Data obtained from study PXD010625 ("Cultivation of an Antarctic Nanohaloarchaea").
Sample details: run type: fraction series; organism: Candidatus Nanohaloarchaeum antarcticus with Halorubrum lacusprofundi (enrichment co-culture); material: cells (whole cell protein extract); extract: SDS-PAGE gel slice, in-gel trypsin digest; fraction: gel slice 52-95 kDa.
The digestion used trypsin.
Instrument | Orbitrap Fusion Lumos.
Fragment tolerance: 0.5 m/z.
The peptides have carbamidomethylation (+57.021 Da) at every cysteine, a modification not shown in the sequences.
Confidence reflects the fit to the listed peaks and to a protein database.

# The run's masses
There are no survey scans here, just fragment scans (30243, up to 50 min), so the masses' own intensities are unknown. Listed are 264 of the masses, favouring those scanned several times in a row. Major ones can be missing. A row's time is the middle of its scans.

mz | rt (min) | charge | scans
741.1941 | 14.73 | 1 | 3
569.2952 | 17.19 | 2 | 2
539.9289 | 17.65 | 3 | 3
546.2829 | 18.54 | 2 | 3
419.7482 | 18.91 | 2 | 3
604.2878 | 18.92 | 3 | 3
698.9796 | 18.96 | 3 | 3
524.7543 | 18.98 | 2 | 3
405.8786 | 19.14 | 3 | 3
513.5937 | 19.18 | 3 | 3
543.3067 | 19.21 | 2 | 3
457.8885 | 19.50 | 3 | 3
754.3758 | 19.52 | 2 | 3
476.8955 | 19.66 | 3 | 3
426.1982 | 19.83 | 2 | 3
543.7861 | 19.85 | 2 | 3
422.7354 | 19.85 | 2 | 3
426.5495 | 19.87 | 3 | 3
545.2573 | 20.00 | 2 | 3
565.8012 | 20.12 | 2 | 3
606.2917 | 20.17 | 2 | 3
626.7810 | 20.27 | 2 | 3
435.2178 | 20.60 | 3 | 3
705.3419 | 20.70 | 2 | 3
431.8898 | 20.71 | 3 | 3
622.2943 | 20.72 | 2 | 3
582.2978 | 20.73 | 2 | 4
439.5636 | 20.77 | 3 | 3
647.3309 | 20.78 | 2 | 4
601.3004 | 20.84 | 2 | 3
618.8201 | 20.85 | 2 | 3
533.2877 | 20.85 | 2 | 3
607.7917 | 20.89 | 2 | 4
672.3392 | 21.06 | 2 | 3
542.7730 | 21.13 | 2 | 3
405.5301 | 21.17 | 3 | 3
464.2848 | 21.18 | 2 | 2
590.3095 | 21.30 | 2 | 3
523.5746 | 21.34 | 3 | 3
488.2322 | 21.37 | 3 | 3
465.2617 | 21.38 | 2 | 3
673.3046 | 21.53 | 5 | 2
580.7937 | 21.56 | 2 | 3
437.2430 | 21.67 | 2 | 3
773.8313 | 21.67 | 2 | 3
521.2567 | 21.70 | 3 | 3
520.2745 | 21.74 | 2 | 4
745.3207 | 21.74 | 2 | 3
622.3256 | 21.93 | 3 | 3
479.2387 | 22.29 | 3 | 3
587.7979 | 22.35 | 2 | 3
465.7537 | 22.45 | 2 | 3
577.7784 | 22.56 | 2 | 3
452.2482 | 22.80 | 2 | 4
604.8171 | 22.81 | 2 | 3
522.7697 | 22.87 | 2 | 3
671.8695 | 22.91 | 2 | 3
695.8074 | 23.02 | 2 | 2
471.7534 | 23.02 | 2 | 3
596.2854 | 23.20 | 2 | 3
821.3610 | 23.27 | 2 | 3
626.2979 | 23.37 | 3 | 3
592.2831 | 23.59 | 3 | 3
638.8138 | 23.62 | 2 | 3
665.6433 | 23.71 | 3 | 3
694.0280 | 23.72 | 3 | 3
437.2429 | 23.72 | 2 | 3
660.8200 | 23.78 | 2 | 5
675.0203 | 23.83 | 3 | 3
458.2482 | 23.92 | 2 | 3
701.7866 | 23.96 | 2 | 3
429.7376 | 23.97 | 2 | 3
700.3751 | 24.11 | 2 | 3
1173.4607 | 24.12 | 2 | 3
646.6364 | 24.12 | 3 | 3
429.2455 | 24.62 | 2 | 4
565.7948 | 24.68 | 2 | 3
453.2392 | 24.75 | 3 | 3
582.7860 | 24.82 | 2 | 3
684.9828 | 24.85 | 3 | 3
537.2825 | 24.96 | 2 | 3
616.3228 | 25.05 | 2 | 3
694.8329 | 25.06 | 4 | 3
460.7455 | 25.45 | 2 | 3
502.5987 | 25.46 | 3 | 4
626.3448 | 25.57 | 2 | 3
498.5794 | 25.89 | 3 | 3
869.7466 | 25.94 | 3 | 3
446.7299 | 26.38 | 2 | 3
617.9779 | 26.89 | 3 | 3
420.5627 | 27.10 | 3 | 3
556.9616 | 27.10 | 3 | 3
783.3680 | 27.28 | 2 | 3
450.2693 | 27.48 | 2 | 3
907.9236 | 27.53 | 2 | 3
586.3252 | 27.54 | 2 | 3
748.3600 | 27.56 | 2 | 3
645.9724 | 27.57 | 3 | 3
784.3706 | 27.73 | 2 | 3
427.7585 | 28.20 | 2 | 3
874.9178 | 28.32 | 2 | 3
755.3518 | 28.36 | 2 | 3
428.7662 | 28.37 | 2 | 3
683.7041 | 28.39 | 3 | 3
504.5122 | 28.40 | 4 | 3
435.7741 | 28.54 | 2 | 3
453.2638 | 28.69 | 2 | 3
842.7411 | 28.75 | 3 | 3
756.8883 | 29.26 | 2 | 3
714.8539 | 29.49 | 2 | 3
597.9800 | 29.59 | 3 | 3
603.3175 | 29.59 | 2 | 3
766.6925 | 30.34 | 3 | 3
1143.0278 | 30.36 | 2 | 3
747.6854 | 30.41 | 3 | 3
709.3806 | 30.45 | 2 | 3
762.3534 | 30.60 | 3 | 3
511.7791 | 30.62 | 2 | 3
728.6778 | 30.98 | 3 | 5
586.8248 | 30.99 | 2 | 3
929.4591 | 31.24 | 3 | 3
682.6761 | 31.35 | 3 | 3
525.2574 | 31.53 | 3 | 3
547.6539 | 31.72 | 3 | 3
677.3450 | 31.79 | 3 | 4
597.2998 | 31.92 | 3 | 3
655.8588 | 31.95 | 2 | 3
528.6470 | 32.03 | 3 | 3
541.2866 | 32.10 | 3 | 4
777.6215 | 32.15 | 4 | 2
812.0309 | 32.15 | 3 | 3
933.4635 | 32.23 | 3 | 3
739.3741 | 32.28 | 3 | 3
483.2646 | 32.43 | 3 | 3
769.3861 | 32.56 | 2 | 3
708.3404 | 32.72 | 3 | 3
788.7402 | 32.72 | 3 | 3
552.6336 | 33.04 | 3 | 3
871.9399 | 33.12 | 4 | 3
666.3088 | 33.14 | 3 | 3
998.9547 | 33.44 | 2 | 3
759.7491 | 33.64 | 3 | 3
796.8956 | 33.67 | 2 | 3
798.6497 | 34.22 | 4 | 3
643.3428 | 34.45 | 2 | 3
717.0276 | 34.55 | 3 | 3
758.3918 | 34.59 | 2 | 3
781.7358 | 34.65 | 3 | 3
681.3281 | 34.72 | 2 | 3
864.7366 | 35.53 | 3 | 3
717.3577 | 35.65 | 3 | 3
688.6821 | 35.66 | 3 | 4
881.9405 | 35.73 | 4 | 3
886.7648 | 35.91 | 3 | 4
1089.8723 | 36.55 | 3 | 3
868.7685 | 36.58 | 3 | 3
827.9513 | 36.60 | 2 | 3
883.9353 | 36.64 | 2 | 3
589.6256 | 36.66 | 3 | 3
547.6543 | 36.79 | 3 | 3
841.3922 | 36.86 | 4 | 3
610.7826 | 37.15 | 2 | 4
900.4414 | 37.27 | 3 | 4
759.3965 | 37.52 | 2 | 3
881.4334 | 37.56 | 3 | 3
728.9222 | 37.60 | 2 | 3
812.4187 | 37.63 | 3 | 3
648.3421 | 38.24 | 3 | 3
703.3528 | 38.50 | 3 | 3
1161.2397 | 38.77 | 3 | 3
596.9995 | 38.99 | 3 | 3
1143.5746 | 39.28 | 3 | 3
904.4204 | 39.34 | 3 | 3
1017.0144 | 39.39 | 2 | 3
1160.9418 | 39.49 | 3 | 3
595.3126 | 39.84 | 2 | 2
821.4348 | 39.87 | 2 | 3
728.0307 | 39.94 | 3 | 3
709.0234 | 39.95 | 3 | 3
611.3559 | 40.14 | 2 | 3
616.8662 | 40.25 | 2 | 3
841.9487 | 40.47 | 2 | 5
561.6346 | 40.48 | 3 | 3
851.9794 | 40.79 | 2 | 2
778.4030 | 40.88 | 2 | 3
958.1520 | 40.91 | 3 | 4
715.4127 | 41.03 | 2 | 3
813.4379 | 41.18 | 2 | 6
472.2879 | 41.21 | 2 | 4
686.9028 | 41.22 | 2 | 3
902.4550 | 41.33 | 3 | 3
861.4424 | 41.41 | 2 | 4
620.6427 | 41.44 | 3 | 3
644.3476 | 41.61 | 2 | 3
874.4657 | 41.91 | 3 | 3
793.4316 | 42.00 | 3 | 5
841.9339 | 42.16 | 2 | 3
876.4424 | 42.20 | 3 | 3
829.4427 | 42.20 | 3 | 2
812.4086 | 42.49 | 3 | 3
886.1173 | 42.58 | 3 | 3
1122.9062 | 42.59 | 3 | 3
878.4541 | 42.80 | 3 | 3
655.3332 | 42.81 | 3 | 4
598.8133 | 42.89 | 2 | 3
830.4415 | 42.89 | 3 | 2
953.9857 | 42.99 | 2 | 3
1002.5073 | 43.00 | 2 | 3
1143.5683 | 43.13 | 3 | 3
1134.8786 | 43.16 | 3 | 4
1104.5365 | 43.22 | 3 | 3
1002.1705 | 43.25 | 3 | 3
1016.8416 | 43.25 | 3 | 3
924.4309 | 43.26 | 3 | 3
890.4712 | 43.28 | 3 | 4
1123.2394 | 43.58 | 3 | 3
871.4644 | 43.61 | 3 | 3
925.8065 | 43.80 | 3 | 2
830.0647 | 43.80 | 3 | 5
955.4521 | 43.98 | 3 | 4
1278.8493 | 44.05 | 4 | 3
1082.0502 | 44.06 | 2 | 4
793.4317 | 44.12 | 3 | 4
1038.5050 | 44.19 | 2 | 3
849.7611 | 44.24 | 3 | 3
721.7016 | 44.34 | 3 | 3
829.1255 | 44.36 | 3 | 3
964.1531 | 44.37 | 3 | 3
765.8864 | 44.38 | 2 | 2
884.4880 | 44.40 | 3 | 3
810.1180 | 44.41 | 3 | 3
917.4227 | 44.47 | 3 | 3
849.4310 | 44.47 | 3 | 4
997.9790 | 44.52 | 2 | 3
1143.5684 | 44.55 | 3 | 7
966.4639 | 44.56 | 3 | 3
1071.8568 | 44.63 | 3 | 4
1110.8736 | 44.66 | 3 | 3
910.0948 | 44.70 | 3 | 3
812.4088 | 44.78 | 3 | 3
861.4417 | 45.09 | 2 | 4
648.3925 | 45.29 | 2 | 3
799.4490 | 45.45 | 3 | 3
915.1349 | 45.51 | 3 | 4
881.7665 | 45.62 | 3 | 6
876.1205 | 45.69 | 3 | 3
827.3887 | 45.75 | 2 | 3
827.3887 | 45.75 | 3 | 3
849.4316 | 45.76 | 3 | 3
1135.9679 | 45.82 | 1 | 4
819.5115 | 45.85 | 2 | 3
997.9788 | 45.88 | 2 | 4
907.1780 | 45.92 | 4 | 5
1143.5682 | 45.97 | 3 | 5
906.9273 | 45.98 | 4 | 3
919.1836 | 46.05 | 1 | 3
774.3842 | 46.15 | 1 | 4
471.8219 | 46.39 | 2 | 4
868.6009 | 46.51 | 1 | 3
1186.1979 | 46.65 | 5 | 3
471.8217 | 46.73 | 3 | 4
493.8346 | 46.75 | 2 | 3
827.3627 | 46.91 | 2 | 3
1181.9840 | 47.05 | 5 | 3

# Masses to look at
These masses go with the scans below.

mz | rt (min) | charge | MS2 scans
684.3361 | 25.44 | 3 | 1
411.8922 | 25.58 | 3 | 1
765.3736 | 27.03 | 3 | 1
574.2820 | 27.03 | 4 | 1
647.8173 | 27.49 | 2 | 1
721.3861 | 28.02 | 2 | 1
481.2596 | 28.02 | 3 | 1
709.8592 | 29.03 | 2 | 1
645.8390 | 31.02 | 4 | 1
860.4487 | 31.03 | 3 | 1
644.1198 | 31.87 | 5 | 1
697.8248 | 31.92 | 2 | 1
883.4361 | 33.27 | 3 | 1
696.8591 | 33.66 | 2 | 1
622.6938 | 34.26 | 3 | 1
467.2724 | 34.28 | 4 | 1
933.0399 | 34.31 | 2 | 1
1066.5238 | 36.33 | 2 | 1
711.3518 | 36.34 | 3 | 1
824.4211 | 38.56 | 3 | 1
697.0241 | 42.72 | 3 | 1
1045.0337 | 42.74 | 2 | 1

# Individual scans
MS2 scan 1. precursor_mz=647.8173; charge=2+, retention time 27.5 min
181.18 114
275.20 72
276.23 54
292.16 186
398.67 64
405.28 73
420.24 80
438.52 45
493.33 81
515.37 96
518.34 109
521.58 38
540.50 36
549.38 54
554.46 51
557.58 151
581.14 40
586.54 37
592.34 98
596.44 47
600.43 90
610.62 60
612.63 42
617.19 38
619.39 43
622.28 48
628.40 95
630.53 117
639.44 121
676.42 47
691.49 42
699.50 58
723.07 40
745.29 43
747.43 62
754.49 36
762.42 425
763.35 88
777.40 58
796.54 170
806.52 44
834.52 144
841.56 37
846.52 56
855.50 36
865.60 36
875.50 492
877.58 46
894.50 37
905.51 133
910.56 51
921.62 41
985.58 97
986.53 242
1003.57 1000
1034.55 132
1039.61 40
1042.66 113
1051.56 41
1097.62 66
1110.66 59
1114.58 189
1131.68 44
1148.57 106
Best candidate: YQQLDEIETR
Confidence: 99%
Labelled peaks:
- y2+, 276.23
- y3+, 405.28
- y4+, 518.34
- y6+, 762.42
- y7+, 875.50
- y8+, 1003.57
- y9+, 1131.68
- b2+, 292.16
- b3+, 420.24
- b6+, 777.40
- y6-NH3+, 745.29
- y8-H2O+, 985.58
- y8-NH3+, 986.53
- y8-H2O++, 493.33
- y9-NH3+, 1114.58
- b2-NH3+, 275.20
- b4-H2O+, 515.37
- y6+ isotope, 763.35

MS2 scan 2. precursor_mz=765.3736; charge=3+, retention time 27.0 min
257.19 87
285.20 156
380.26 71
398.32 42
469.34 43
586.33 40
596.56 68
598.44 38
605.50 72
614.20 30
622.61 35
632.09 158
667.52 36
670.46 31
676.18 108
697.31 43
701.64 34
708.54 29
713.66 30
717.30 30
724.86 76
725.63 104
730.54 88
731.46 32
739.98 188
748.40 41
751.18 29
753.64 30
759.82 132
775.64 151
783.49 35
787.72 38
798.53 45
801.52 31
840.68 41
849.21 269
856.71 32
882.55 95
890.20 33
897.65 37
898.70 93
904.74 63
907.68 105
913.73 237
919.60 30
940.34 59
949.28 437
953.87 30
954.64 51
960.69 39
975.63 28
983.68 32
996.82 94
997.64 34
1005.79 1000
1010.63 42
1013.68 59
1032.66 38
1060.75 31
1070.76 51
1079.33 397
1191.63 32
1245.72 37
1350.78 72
Best candidate: HFLAEFTGEPSHAGARPEQGR
Confidence: 99%
Labelled peaks:
- y5+, 586.33
- y12++, 632.09
- y14++, 724.86
- y15++, 775.64
- y16++, 849.21
- y17++, 913.73
- y18++, 949.28
- y19++, 1005.79
- y20++, 1079.33
- b2+, 285.20
- b3+, 398.32
- b4+, 469.34
- b5+, 598.44
- b3-H2O+, 380.26
- a2+, 257.19
- y19-H2O++ or y19-NH3++, 996.82
- p-H2O+++, 759.82

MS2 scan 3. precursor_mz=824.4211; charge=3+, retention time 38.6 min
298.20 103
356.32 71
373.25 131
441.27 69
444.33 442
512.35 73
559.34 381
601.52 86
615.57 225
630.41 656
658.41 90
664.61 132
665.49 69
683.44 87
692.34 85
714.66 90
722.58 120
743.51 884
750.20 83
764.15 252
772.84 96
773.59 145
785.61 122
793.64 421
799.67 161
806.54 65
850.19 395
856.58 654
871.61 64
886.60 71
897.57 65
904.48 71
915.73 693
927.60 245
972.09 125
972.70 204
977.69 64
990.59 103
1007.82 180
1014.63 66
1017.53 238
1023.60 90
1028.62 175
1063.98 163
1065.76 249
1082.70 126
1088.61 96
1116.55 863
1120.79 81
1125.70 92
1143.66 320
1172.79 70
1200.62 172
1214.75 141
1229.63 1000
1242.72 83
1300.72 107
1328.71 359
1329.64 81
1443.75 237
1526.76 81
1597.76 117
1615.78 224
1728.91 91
Best candidate: FYEDHPDLVLVDTAIIADAPTR
Confidence: 99%
Labelled peaks:
- y3+, 373.25
- y4+, 444.33
- y5+, 559.34
- y6+, 630.41
- y7+, 743.51
- y8+, 856.58
- y9+, 927.60
- y10+, 1028.62
- y11+, 1143.66
- y12+, 1242.72
- b5+, 692.34
- b7+, 904.48
- b8+, 1017.53
- b9+, 1116.55
- b10+, 1229.63
- b10++, 615.57
- b11+, 1328.71
- b12+, 1443.75
- b12++, 722.58
- b13++, 772.84
- b14+, 1615.78
- b15+, 1728.91
- b18++, 1014.63
- y3-NH3+, 356.32
- y19-H2O++, 1007.82
- b13-H2O+, 1526.76
- b13-H2O++, 764.15
- b14-H2O++, 799.67
- a9+, 1088.61
- b11+ isotope, 1329.64

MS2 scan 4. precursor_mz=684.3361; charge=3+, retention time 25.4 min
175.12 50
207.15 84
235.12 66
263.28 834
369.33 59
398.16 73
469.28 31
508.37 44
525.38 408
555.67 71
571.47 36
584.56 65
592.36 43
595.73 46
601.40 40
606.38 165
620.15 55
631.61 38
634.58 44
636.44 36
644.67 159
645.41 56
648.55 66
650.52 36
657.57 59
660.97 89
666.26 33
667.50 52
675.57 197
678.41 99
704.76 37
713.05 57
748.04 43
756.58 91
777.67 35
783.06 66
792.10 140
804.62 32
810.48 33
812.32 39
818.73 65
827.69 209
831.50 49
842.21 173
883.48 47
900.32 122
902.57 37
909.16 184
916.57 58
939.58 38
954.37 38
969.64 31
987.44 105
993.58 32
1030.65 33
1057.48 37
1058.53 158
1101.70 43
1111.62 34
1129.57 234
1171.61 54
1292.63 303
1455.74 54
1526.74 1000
Best candidate: AYYAASAADREELDPPRR
Confidence: 99%
Labelled peaks:
- y1+, 175.12
- y4+, 525.38
- y4++, 263.28
- y9++, 584.56
- y12++, 713.05
- y13++, 756.58
- y14++, 792.10
- y15++, 827.69
- y16++, 909.16
- y16+++, 606.38
- y17+++, 660.97
- b2+, 235.12
- b3+, 398.16
- b4+, 469.28
- b14+, 1526.74
- b15++, 812.32
- y4-NH3+, 508.37
- y8-H2O+, 993.58
- a2+, 207.15
- y16-H2O++ or y16-NH3++, 900.32
- p-H2O+++, 678.41

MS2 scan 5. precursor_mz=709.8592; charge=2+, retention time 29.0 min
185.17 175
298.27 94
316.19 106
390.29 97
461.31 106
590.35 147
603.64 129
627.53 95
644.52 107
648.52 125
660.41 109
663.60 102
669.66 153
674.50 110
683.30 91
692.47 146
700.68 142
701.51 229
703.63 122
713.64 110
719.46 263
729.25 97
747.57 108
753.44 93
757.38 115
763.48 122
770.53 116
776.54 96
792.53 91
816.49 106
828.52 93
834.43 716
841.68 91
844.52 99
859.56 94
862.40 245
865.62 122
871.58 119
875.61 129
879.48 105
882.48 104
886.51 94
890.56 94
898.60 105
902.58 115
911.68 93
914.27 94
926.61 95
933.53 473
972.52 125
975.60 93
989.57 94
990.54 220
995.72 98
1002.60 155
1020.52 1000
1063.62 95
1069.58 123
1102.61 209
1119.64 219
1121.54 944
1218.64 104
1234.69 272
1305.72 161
Best candidate: LALTSVDEEAAGSR
Confidence: 99%
Labelled peaks:
- y4+, 390.29
- y5+, 461.31
- y6+, 590.35
- y7+, 719.46
- y8+, 834.43
- y9+, 933.53
- y10+, 1020.52
- y11+, 1121.54
- y12+, 1234.69
- y13+, 1305.72
- b2+, 185.17
- b3+, 298.27

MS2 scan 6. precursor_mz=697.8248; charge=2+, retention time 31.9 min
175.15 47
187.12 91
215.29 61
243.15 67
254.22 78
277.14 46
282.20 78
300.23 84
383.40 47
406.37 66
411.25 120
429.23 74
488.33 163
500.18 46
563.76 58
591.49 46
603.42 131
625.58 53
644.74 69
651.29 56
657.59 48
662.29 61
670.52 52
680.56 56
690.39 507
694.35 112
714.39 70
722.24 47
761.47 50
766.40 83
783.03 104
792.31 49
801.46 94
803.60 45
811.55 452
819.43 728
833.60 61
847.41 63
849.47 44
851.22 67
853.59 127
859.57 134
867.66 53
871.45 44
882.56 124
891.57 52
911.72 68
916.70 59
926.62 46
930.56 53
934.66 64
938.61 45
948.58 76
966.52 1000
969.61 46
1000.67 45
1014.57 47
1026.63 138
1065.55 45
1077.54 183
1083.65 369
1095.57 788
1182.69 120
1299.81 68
Best candidate: EGIEFESDALER
Confidence: 99%
Labelled peaks:
- y1+, 175.15
- y4+, 488.33
- y5+, 603.42
- y6+, 690.39
- y7+, 819.43
- y8+, 966.52
- y9+, 1095.57
- b2+, 187.12
- b3+, 300.23
- b4+, 429.23
- b7+, 792.31
- y7-H2O+, 801.46
- y8-H2O+, 948.58
- y9-H2O+, 1077.54
- b3-H2O+, 282.20
- b4-H2O+, 411.25

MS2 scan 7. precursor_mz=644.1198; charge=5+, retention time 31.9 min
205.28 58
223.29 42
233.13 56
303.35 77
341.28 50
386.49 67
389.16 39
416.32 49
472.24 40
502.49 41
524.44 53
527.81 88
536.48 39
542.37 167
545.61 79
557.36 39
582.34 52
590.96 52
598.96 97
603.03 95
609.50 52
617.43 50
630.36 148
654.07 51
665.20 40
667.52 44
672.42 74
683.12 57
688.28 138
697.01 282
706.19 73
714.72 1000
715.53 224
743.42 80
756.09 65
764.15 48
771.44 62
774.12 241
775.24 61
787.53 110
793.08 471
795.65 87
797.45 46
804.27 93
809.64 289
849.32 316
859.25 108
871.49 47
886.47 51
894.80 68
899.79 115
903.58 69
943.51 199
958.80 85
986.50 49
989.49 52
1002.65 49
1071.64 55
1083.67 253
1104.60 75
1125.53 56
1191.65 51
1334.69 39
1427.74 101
Best candidate: no confident match

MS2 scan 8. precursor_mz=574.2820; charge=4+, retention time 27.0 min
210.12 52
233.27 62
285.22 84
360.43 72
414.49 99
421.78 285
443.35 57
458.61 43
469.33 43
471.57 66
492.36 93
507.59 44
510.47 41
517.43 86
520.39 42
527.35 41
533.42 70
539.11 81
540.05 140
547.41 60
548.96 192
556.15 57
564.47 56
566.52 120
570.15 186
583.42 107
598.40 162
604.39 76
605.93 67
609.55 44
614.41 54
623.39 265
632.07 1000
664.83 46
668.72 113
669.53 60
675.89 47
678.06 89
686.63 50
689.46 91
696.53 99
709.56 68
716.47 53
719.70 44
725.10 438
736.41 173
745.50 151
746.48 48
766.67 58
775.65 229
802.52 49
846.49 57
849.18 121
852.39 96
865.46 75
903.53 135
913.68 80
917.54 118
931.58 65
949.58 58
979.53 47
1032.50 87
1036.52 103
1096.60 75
Same neutral mass as scan 2, at another charge and at about the same time. Shared peaks include scan 2's b2+, b4+, b5+, y12++, y14++, y15++, y16++ and y17++.
Best candidate: HFLAEFTGEPSHAGARPEQGR
Confidence: 99%
Labelled peaks:
- y10++, 540.05
- y11++, 583.42
- y12++, 632.07
- y12+++, 421.78
- y13++, 696.53
- y14++, 725.10
- y15++, 775.65
- y16++, 849.18
- y16+++, 566.52
- y17++, 913.68
- b2+, 285.22
- b4+, 469.33
- b5+, 598.40
- b6+, 745.50
- b7+, 846.49
- b9+, 1032.50
- b8+ or b17++, 903.53
- p-H2O++++, 570.15
- b6+ isotope, 746.48

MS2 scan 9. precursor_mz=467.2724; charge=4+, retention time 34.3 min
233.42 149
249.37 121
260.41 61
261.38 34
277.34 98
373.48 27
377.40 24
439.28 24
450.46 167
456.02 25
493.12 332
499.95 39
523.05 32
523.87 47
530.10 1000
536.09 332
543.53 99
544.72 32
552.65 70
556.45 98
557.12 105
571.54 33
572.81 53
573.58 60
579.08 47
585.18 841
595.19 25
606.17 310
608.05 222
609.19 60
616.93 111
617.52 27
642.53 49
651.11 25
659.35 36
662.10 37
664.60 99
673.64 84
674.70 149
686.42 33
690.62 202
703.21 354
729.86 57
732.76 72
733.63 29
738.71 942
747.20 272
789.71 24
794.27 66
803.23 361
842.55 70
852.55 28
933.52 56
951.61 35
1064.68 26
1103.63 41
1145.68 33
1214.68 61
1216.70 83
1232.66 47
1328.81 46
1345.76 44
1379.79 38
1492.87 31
Best candidate: LFEAGHVLRPSDLGLLK at M+1
Confidence: 99%
Labelled peaks:
- y5+, 543.53
- y8+, 842.55
- y9++, 499.95
- y10++, 556.45
- y11++, 606.17
- y12++, 674.70
- y13++, 703.21
- y14++, 738.71
- y14+++, 493.12
- y15++, 803.23
- b12++, 662.10
- b14+, 1492.87
- b14++, 747.20
- b10-NH3+, 1103.63
- b15+++ or y15+++, 536.09
- y5+ isotope, 544.72

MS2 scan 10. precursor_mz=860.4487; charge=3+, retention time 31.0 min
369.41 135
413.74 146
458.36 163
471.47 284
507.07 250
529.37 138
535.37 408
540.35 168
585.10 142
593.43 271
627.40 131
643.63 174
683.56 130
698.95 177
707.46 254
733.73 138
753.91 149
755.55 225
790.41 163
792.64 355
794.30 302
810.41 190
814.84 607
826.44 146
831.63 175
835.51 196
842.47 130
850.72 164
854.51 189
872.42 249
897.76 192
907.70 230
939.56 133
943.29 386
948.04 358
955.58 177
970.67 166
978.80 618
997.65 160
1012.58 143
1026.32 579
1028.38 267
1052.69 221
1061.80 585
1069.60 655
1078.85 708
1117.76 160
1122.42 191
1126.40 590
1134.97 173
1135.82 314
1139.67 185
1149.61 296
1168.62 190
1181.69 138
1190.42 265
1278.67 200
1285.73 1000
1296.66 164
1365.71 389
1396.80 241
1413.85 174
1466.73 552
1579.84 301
Best candidate: SLKEAGVTTLLTSEANEKNPYASR
Confidence: 99%
Labelled peaks:
- y5+, 593.43
- y6+, 707.46
- y7+, 835.51
- y10+, 1149.61
- y11+, 1278.67
- y12+, 1365.71
- y12++, 683.56
- y13+, 1466.73
- y14+, 1579.84
- y14++, 790.41
- y16++, 897.76
- y17++, 948.04
- y18++, 997.65
- y19++, 1026.32
- y20++, 1061.80
- y21++, 1126.40
- y22++, 1190.42
- y23+++, 831.63
- b4+, 458.36
- b5+, 529.37
- y20-H2O++, 1052.69
- b14-NH3+, 1413.85
- p-H2O+++, 854.51

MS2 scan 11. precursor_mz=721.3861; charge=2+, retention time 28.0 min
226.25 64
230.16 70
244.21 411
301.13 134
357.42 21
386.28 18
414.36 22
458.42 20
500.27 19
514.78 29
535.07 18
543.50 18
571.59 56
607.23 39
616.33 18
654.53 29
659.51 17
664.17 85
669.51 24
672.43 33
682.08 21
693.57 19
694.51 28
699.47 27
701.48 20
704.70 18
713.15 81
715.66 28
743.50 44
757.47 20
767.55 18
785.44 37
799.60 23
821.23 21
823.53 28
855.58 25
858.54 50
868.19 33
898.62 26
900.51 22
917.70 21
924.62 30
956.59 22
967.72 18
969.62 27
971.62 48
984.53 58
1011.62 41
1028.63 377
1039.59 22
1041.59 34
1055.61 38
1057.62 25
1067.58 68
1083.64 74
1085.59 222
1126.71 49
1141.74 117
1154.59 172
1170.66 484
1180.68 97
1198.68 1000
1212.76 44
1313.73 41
Best candidate: DNAIGLDRETIPK
Confidence: 99%
Labelled peaks:
- y2+, 244.21
- y3+, 357.42
- y4+, 458.42
- y6+, 743.50
- y7+, 858.54
- y8+, 971.62
- y9+, 1028.63
- y10+, 1141.74
- y10++, 571.59
- y11+, 1212.76
- y12++, 664.17
- b2+, 230.16
- b3+, 301.13
- b4+, 414.36
- b7+, 699.47
- b8+, 855.58
- b9+, 984.53
- b10+, 1085.59
- b11+, 1198.68
- y2-H2O+, 226.25
- y9-NH3+, 1011.62
- b10-H2O+, 1067.58
- b11-H2O+, 1180.68
- a4+, 386.28
- a9+, 956.59
- a10+, 1057.62
- a11+, 1170.66
- p-NH3++, 713.15

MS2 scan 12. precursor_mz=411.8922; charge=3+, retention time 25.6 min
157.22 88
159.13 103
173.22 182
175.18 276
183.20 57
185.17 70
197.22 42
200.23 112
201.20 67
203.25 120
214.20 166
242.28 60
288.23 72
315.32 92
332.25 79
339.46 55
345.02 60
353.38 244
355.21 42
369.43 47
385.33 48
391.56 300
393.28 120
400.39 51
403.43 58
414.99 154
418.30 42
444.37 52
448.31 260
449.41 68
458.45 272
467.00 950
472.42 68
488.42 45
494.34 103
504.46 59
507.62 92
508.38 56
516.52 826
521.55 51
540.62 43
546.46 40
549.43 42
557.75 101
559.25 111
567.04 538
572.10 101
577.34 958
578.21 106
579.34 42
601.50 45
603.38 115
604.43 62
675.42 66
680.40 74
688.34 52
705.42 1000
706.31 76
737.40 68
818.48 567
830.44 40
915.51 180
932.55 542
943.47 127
Best candidate: TTVNLKECIR
Confidence: 99%
Labelled peaks:
- y1+, 175.18
- y2+, 288.23
- y3+, 448.31
- y4+, 577.34
- y5+, 705.42
- y5++, 353.38
- y6+, 818.48
- y7+, 932.55
- y7++, 467.00
- y8++, 516.52
- y9++, 567.04
- b2+, 203.25
- y1-H2O+, 157.22
- y4-H2O+, 559.25
- y7-NH3+, 915.51
- b2-H2O+, 185.17
- y3+ isotope, 449.41
- y4+ isotope, 578.21
- y5+ isotope, 706.31

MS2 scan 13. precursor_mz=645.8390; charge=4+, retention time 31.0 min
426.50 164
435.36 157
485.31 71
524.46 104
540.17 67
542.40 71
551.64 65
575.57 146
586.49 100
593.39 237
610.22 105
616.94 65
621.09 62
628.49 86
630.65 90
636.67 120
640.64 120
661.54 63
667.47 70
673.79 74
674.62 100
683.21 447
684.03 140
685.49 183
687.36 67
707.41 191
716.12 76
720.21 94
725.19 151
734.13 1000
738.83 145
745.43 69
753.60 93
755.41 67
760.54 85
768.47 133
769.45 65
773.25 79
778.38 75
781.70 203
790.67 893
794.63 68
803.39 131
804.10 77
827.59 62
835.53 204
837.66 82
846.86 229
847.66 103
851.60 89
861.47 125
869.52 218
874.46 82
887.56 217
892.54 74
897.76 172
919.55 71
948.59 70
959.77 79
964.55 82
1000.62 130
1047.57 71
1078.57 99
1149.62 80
Best candidate: SLKEAGVTTLLTSEANEKNPYASR at M+1
Confidence: 99%
Labelled peaks:
- y5+, 593.39
- y6+, 707.41
- y7+, 835.53
- y8+, 964.55
- y9+, 1078.57
- y10+, 1149.62
- y10++, 575.57
- y12++, 683.21
- y13++, 734.13
- y14++, 790.67
- y15++, 846.86
- y16++, 897.76
- b6+, 586.49
- b7+, 685.49
- b9+, 887.56
- b10+, 1000.62
- b14++, 716.12
- b7-H2O+, 667.47
- b8-H2O+, 768.47
- b9-H2O+, 869.52

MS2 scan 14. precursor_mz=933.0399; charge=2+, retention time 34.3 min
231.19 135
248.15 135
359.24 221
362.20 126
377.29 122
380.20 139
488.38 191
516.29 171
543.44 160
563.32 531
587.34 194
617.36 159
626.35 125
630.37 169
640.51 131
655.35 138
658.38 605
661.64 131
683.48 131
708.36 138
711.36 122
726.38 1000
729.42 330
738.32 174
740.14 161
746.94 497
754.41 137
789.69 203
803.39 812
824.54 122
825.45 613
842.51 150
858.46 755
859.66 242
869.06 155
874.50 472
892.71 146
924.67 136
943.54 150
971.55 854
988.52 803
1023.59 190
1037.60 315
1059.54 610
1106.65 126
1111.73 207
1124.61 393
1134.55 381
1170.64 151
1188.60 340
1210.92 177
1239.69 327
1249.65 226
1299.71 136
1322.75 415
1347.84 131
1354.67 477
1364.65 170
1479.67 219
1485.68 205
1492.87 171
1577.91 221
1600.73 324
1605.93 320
Best candidate: LFEAGHVLRPSDLGLLK
Confidence: 85%
Labelled peaks:
- y5+, 543.44
- y6+, 658.38
- y8+, 842.51
- y10+, 1111.73
- y11+, 1210.92
- y12+, 1347.84
- b6+, 655.35
- b7+, 754.41
- b9+, 1023.59
- b12+, 1322.75
- b14+, 1492.87
- b14++, 746.94
- b15+, 1605.93
- y6-H2O+, 640.51
- y8-H2O+, 824.54
- a3+, 362.20
- a7+, 726.38
- a15+, 1577.91
- y15++ or b15++, 803.39

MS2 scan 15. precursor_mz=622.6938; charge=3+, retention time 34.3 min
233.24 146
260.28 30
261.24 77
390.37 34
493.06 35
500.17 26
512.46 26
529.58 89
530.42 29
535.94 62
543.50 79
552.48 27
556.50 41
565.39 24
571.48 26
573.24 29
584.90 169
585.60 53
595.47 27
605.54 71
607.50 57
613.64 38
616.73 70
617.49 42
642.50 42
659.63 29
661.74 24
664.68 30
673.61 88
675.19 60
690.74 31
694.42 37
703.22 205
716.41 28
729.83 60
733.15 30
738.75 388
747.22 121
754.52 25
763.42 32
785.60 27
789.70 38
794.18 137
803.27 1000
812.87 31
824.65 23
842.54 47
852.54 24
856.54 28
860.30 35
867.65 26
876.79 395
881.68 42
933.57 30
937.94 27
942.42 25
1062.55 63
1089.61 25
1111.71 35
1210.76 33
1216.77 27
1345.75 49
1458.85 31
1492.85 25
Best candidate: LFEAGHVLRPSDLGLLK at M+1
Confidence: 99%
Labelled peaks:
- y2+, 260.28
- y5+, 543.50
- y8+, 842.54
- y10+, 1111.71
- y10++, 556.50
- y11+, 1210.76
- y13++, 703.22
- y14++, 738.75
- y15++, 803.27
- y16++, 876.79
- y16+++, 584.90
- b2+, 261.24
- b3+, 390.37
- b7+, 754.52
- b9++, 512.46
- b14+, 1492.85
- b14++, 747.22
- b16++, 860.30
- y15-H2O++, 794.18
- a2+, 233.24

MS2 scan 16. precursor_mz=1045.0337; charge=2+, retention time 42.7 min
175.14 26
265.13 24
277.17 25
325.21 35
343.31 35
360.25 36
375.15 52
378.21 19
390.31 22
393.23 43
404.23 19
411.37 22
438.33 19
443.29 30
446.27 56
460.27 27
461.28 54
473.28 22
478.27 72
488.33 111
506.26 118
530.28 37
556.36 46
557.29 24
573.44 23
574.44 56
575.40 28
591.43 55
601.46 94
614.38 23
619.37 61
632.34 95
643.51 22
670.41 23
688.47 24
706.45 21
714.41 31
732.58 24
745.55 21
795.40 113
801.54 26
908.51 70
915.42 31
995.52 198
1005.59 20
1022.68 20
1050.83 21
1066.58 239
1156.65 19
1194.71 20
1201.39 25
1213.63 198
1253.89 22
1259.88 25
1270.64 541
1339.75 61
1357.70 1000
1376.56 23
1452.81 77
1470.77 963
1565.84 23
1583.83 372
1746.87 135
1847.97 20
Best candidate: LGATYILSGFASLYGEAAER
Confidence: 99%
Labelled peaks:
- y1+, 175.14
- y3+, 375.15
- y4+, 446.27
- y6+, 632.34
- y7+, 795.40
- y8+, 908.51
- y9+, 995.52
- y10+, 1066.58
- y11+, 1213.63
- y12+, 1270.64
- y13+, 1357.70
- y14+, 1470.77
- y15+, 1583.83
- y16+, 1746.87
- y17+, 1847.97
- b4+, 343.31
- b5+, 506.26
- b6+, 619.37
- b7+, 732.58
- y6-H2O+, 614.38
- y13-H2O+, 1339.75
- y13-H2O++, 670.41
- y14-H2O+, 1452.81
- y15-H2O+, 1565.84
- b4-H2O+, 325.21
- b5-H2O+, 488.33
- b6-H2O+, 601.46
- b7-H2O+, 714.41
- b8-H2O+, 801.54
- b10-H2O+, 1005.59
- a5+, 478.27
- a6+, 591.43

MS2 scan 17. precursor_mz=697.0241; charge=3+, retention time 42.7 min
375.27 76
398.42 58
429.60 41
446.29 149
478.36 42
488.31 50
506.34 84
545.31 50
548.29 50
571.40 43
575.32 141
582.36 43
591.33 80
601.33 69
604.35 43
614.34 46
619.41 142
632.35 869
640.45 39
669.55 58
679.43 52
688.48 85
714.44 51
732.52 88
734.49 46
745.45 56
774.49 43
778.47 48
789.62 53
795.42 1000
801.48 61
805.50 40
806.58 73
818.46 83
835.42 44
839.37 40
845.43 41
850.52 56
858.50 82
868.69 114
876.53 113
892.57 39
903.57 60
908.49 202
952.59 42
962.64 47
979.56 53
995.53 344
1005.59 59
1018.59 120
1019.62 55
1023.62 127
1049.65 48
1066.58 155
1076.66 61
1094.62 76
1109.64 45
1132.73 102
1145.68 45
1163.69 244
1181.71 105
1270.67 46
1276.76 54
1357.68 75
Same neutral mass as scan 16, in a different charge state and at about the same time. Recurring here: scan 16's y4+, y6+, y7+, y8+, y9+, y10+, y12+ and y13+.
Best candidate: LGATYILSGFASLYGEAAER
Confidence: 99%
Labelled peaks:
- y3+, 375.27
- y4+, 446.29
- y5+, 575.32
- y6+, 632.35
- y7+, 795.42
- y8+, 908.49
- y9+, 995.53
- y10+, 1066.58
- y12+, 1270.67
- y13+, 1357.68
- y13++, 679.43
- b5+, 506.34
- b6+, 619.41
- b7+, 732.52
- b9+, 876.53
- b10+, 1023.62
- b11+, 1094.62
- b12+, 1181.71
- y6-H2O+, 614.34
- b5-H2O+, 488.31
- b7-H2O+, 714.44
- b8-H2O+, 801.48
- b10-H2O+, 1005.59
- b11-H2O+, 1076.66
- b12-H2O+, 1163.69
- b12-H2O++, 582.36
- b13-H2O+, 1276.76
- a5+, 478.36

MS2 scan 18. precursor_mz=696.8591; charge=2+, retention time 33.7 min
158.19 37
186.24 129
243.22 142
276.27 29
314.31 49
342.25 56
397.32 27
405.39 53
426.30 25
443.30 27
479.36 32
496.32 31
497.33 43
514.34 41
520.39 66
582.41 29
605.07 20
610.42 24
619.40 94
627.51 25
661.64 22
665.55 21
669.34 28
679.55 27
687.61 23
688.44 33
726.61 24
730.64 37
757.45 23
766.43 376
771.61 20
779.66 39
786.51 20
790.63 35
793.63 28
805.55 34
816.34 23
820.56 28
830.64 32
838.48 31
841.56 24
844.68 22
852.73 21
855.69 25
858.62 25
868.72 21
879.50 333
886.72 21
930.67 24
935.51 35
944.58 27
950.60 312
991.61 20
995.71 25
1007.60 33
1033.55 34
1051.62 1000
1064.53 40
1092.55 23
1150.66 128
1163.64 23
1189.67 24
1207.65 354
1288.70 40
Best candidate: NAGVTAIFVDETR
Confidence: 99%
Labelled peaks:
- y2+, 276.27
- y3+, 405.39
- y4+, 520.39
- y5+, 619.40
- y6+, 766.43
- y7+, 879.50
- y8+, 950.60
- y9+, 1051.62
- y10+, 1150.66
- y11+, 1207.65
- b2+, 186.24
- b3+, 243.22
- b4+, 342.25
- b5+, 443.30
- b6+, 514.34
- b7+, 627.51
- y9-H2O+, 1033.55
- y11-H2O+, 1189.67
- b5-NH3+, 426.30
- b6-H2O+, 496.32
- b6-NH3+, 497.33
- b7-NH3+, 610.42
- b8-NH3+, 757.45
- a4+, 314.31

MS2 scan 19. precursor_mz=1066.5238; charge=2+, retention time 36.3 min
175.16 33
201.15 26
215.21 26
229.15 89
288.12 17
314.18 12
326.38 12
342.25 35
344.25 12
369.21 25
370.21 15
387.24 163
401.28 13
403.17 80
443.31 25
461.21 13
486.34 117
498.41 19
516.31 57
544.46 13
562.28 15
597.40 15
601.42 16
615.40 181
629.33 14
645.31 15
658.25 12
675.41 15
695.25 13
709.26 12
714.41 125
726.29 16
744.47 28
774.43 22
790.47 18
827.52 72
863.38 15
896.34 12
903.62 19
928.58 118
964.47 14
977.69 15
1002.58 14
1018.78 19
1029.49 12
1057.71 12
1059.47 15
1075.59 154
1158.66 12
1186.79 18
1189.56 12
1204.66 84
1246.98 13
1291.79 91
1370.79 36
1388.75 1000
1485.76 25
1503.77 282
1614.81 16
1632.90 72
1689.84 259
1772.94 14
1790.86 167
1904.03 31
Best candidate: VEITGEDPSEFTLVEVPDR
Confidence: 99%
Labelled peaks:
- y1+, 175.16
- y3+, 387.24
- y4+, 486.34
- y5+, 615.40
- y6+, 714.41
- y7+, 827.52
- y8+, 928.58
- y9+, 1075.59
- y10+, 1204.66
- y11+, 1291.79
- y12+, 1388.75
- y13+, 1503.77
- y14+, 1632.90
- y15+, 1689.84
- y16+, 1790.86
- y17+, 1904.03
- b2+, 229.15
- b3+, 342.25
- b4+, 443.31
- b7+, 744.47
- y3-H2O+, 369.21
- y12-H2O+, 1370.79
- y13-H2O+, 1485.76
- a2+, 201.15

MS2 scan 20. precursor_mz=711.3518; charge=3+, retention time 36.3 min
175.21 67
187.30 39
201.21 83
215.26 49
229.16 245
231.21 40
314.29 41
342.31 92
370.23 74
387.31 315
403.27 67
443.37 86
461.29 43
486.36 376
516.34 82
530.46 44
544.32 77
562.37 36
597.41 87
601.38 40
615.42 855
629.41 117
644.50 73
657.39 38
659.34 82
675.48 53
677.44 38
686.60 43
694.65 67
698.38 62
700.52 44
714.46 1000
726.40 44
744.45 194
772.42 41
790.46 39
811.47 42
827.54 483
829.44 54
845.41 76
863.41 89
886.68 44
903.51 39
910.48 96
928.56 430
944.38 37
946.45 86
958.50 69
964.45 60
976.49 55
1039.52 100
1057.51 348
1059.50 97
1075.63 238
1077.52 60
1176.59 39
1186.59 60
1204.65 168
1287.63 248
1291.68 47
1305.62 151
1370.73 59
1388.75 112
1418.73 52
The same neutral mass as scan 19, in a different charge state and at about the same time. Shared peaks include scan 19's y4+, y5+, y6+, y7+, y8+, y9+, y11+ and y12+.
Best candidate: VEITGEDPSEFTLVEVPDR
Confidence: 99%
Labelled peaks:
- y1+, 175.21
- y3+, 387.31
- y4+, 486.36
- y5+, 615.42
- y6+, 714.46
- y7+, 827.54
- y8+, 928.56
- y9+, 1075.63
- y11+, 1291.68
- y12+, 1388.75
- y15++, 845.41
- b2+, 229.16
- b3+, 342.31
- b4+, 443.37
- b6+, 629.41
- b7+, 744.45
- b10+, 1057.51
- b12+, 1305.62
- b13+, 1418.73
- y3-NH3+, 370.23
- y5-H2O+, 597.41
- y12-H2O+, 1370.73
- b7-H2O+, 726.40
- b9-H2O+, 910.48
- b10-H2O+, 1039.52
- b12-H2O+, 1287.63
- b12-H2O++, 644.50
- a2+, 201.21
- a3+, 314.29
- a6+, 601.38
- b11+ or y10+, 1204.65

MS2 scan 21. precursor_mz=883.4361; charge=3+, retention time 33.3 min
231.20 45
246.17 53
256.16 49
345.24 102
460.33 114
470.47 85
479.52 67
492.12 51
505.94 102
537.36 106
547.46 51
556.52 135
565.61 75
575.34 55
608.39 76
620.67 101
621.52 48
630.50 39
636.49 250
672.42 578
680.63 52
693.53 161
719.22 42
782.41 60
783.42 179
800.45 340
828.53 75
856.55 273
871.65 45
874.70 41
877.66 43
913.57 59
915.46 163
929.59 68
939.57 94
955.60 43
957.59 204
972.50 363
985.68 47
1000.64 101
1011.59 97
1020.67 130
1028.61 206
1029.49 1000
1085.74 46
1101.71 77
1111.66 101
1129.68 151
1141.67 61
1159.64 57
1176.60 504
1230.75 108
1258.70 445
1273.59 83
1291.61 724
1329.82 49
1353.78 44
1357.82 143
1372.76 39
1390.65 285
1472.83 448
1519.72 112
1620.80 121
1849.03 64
Best candidate: VRAPLVGYTATEVDFGGDQPDDVAR
Confidence: 99%
Labelled peaks:
- y2+, 246.17
- y3+, 345.24
- y4+, 460.33
- y5+, 575.34
- y6+, 672.42
- y7+, 800.45
- y8+, 915.46
- y9+, 972.50
- y10+, 1029.49
- y11+, 1176.60
- y12+, 1291.61
- y13+, 1390.65
- y14+, 1519.72
- y15+, 1620.80
- b2+, 256.16
- b5+, 537.36
- b6+, 636.49
- b7+, 693.53
- b8+, 856.55
- b9+, 957.59
- b9++, 479.52
- b10+, 1028.61
- b11+, 1129.68
- b11++, 565.61
- b12+, 1258.70
- b13+, 1357.82
- b14+, 1472.83
- b18+, 1849.03
- y7-H2O+, 782.41
- y7-NH3+, 783.42
- y11-NH3+, 1159.64
- y12-H2O+, 1273.59
- y13-H2O+, 1372.76
- b9-H2O+, 939.57
- b9-H2O++, 470.47
- b10-H2O++, 505.94
- b11-H2O+, 1111.66
- b11-H2O++, 556.52
- a6+, 608.39
- a8+, 828.53
- a9+, 929.59
- a10+, 1000.64
- a11+, 1101.71
- a12+, 1230.75
- b10-NH3+ or y10-H2O+, 1011.59
- p-H2O+++, 877.66

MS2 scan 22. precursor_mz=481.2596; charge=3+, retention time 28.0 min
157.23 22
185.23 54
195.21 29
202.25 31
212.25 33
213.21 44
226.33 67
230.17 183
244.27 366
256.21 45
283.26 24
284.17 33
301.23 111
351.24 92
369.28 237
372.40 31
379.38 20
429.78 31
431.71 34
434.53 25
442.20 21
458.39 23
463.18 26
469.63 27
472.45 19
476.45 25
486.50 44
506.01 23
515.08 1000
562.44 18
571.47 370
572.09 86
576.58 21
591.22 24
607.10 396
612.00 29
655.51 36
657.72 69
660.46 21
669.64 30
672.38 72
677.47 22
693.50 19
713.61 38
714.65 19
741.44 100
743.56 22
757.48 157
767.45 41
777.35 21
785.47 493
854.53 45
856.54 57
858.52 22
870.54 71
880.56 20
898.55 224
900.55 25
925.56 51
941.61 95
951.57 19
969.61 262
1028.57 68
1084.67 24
The same neutral mass as scan 11, at another charge and at about the same time. The peaks in common include scan 11's b2+, b3+, y2+, y4+, y6+, y7+, y9+ and y10++.
Best candidate: DNAIGLDRETIPK
Confidence: 99%
Labelled peaks:
- y2+, 244.27
- y4+, 458.39
- y6+, 743.56
- y6++, 372.40
- y7+, 858.52
- y7++, 429.78
- y8++, 486.50
- y9+, 1028.57
- y9++, 515.08
- y10++, 571.47
- y11++, 607.10
- b2+, 230.17
- b3+, 301.23
- y2-H2O+, 226.33
- b2-NH3+, 213.21
- b3-H2O+, 283.26
- a2+, 202.25

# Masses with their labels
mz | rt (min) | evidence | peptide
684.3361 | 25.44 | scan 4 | AYYAASAADREELDPPRR
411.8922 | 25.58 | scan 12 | TTVNLKECIR
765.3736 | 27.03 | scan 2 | HFLAEFTGEPSHAGARPEQGR
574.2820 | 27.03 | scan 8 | HFLAEFTGEPSHAGARPEQGR
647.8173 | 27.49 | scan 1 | YQQLDEIETR
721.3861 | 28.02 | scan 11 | DNAIGLDRETIPK
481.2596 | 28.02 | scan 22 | DNAIGLDRETIPK
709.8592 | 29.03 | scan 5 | LALTSVDEEAAGSR
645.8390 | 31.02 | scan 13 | SLKEAGVTTLLTSEANEKNPYASR at M+1
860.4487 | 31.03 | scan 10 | SLKEAGVTTLLTSEANEKNPYASR
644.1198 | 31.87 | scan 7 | not assigned
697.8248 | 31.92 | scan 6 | EGIEFESDALER
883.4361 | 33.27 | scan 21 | VRAPLVGYTATEVDFGGDQPDDVAR
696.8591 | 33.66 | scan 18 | NAGVTAIFVDETR
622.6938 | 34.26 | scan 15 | LFEAGHVLRPSDLGLLK at M+1
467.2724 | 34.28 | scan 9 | LFEAGHVLRPSDLGLLK at M+1
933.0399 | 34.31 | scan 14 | LFEAGHVLRPSDLGLLK
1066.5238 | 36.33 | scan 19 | VEITGEDPSEFTLVEVPDR
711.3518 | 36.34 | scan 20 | VEITGEDPSEFTLVEVPDR
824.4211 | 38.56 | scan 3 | FYEDHPDLVLVDTAIIADAPTR
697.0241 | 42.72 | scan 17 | LGATYILSGFASLYGEAAER
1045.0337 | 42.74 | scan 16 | LGATYILSGFASLYGEAAER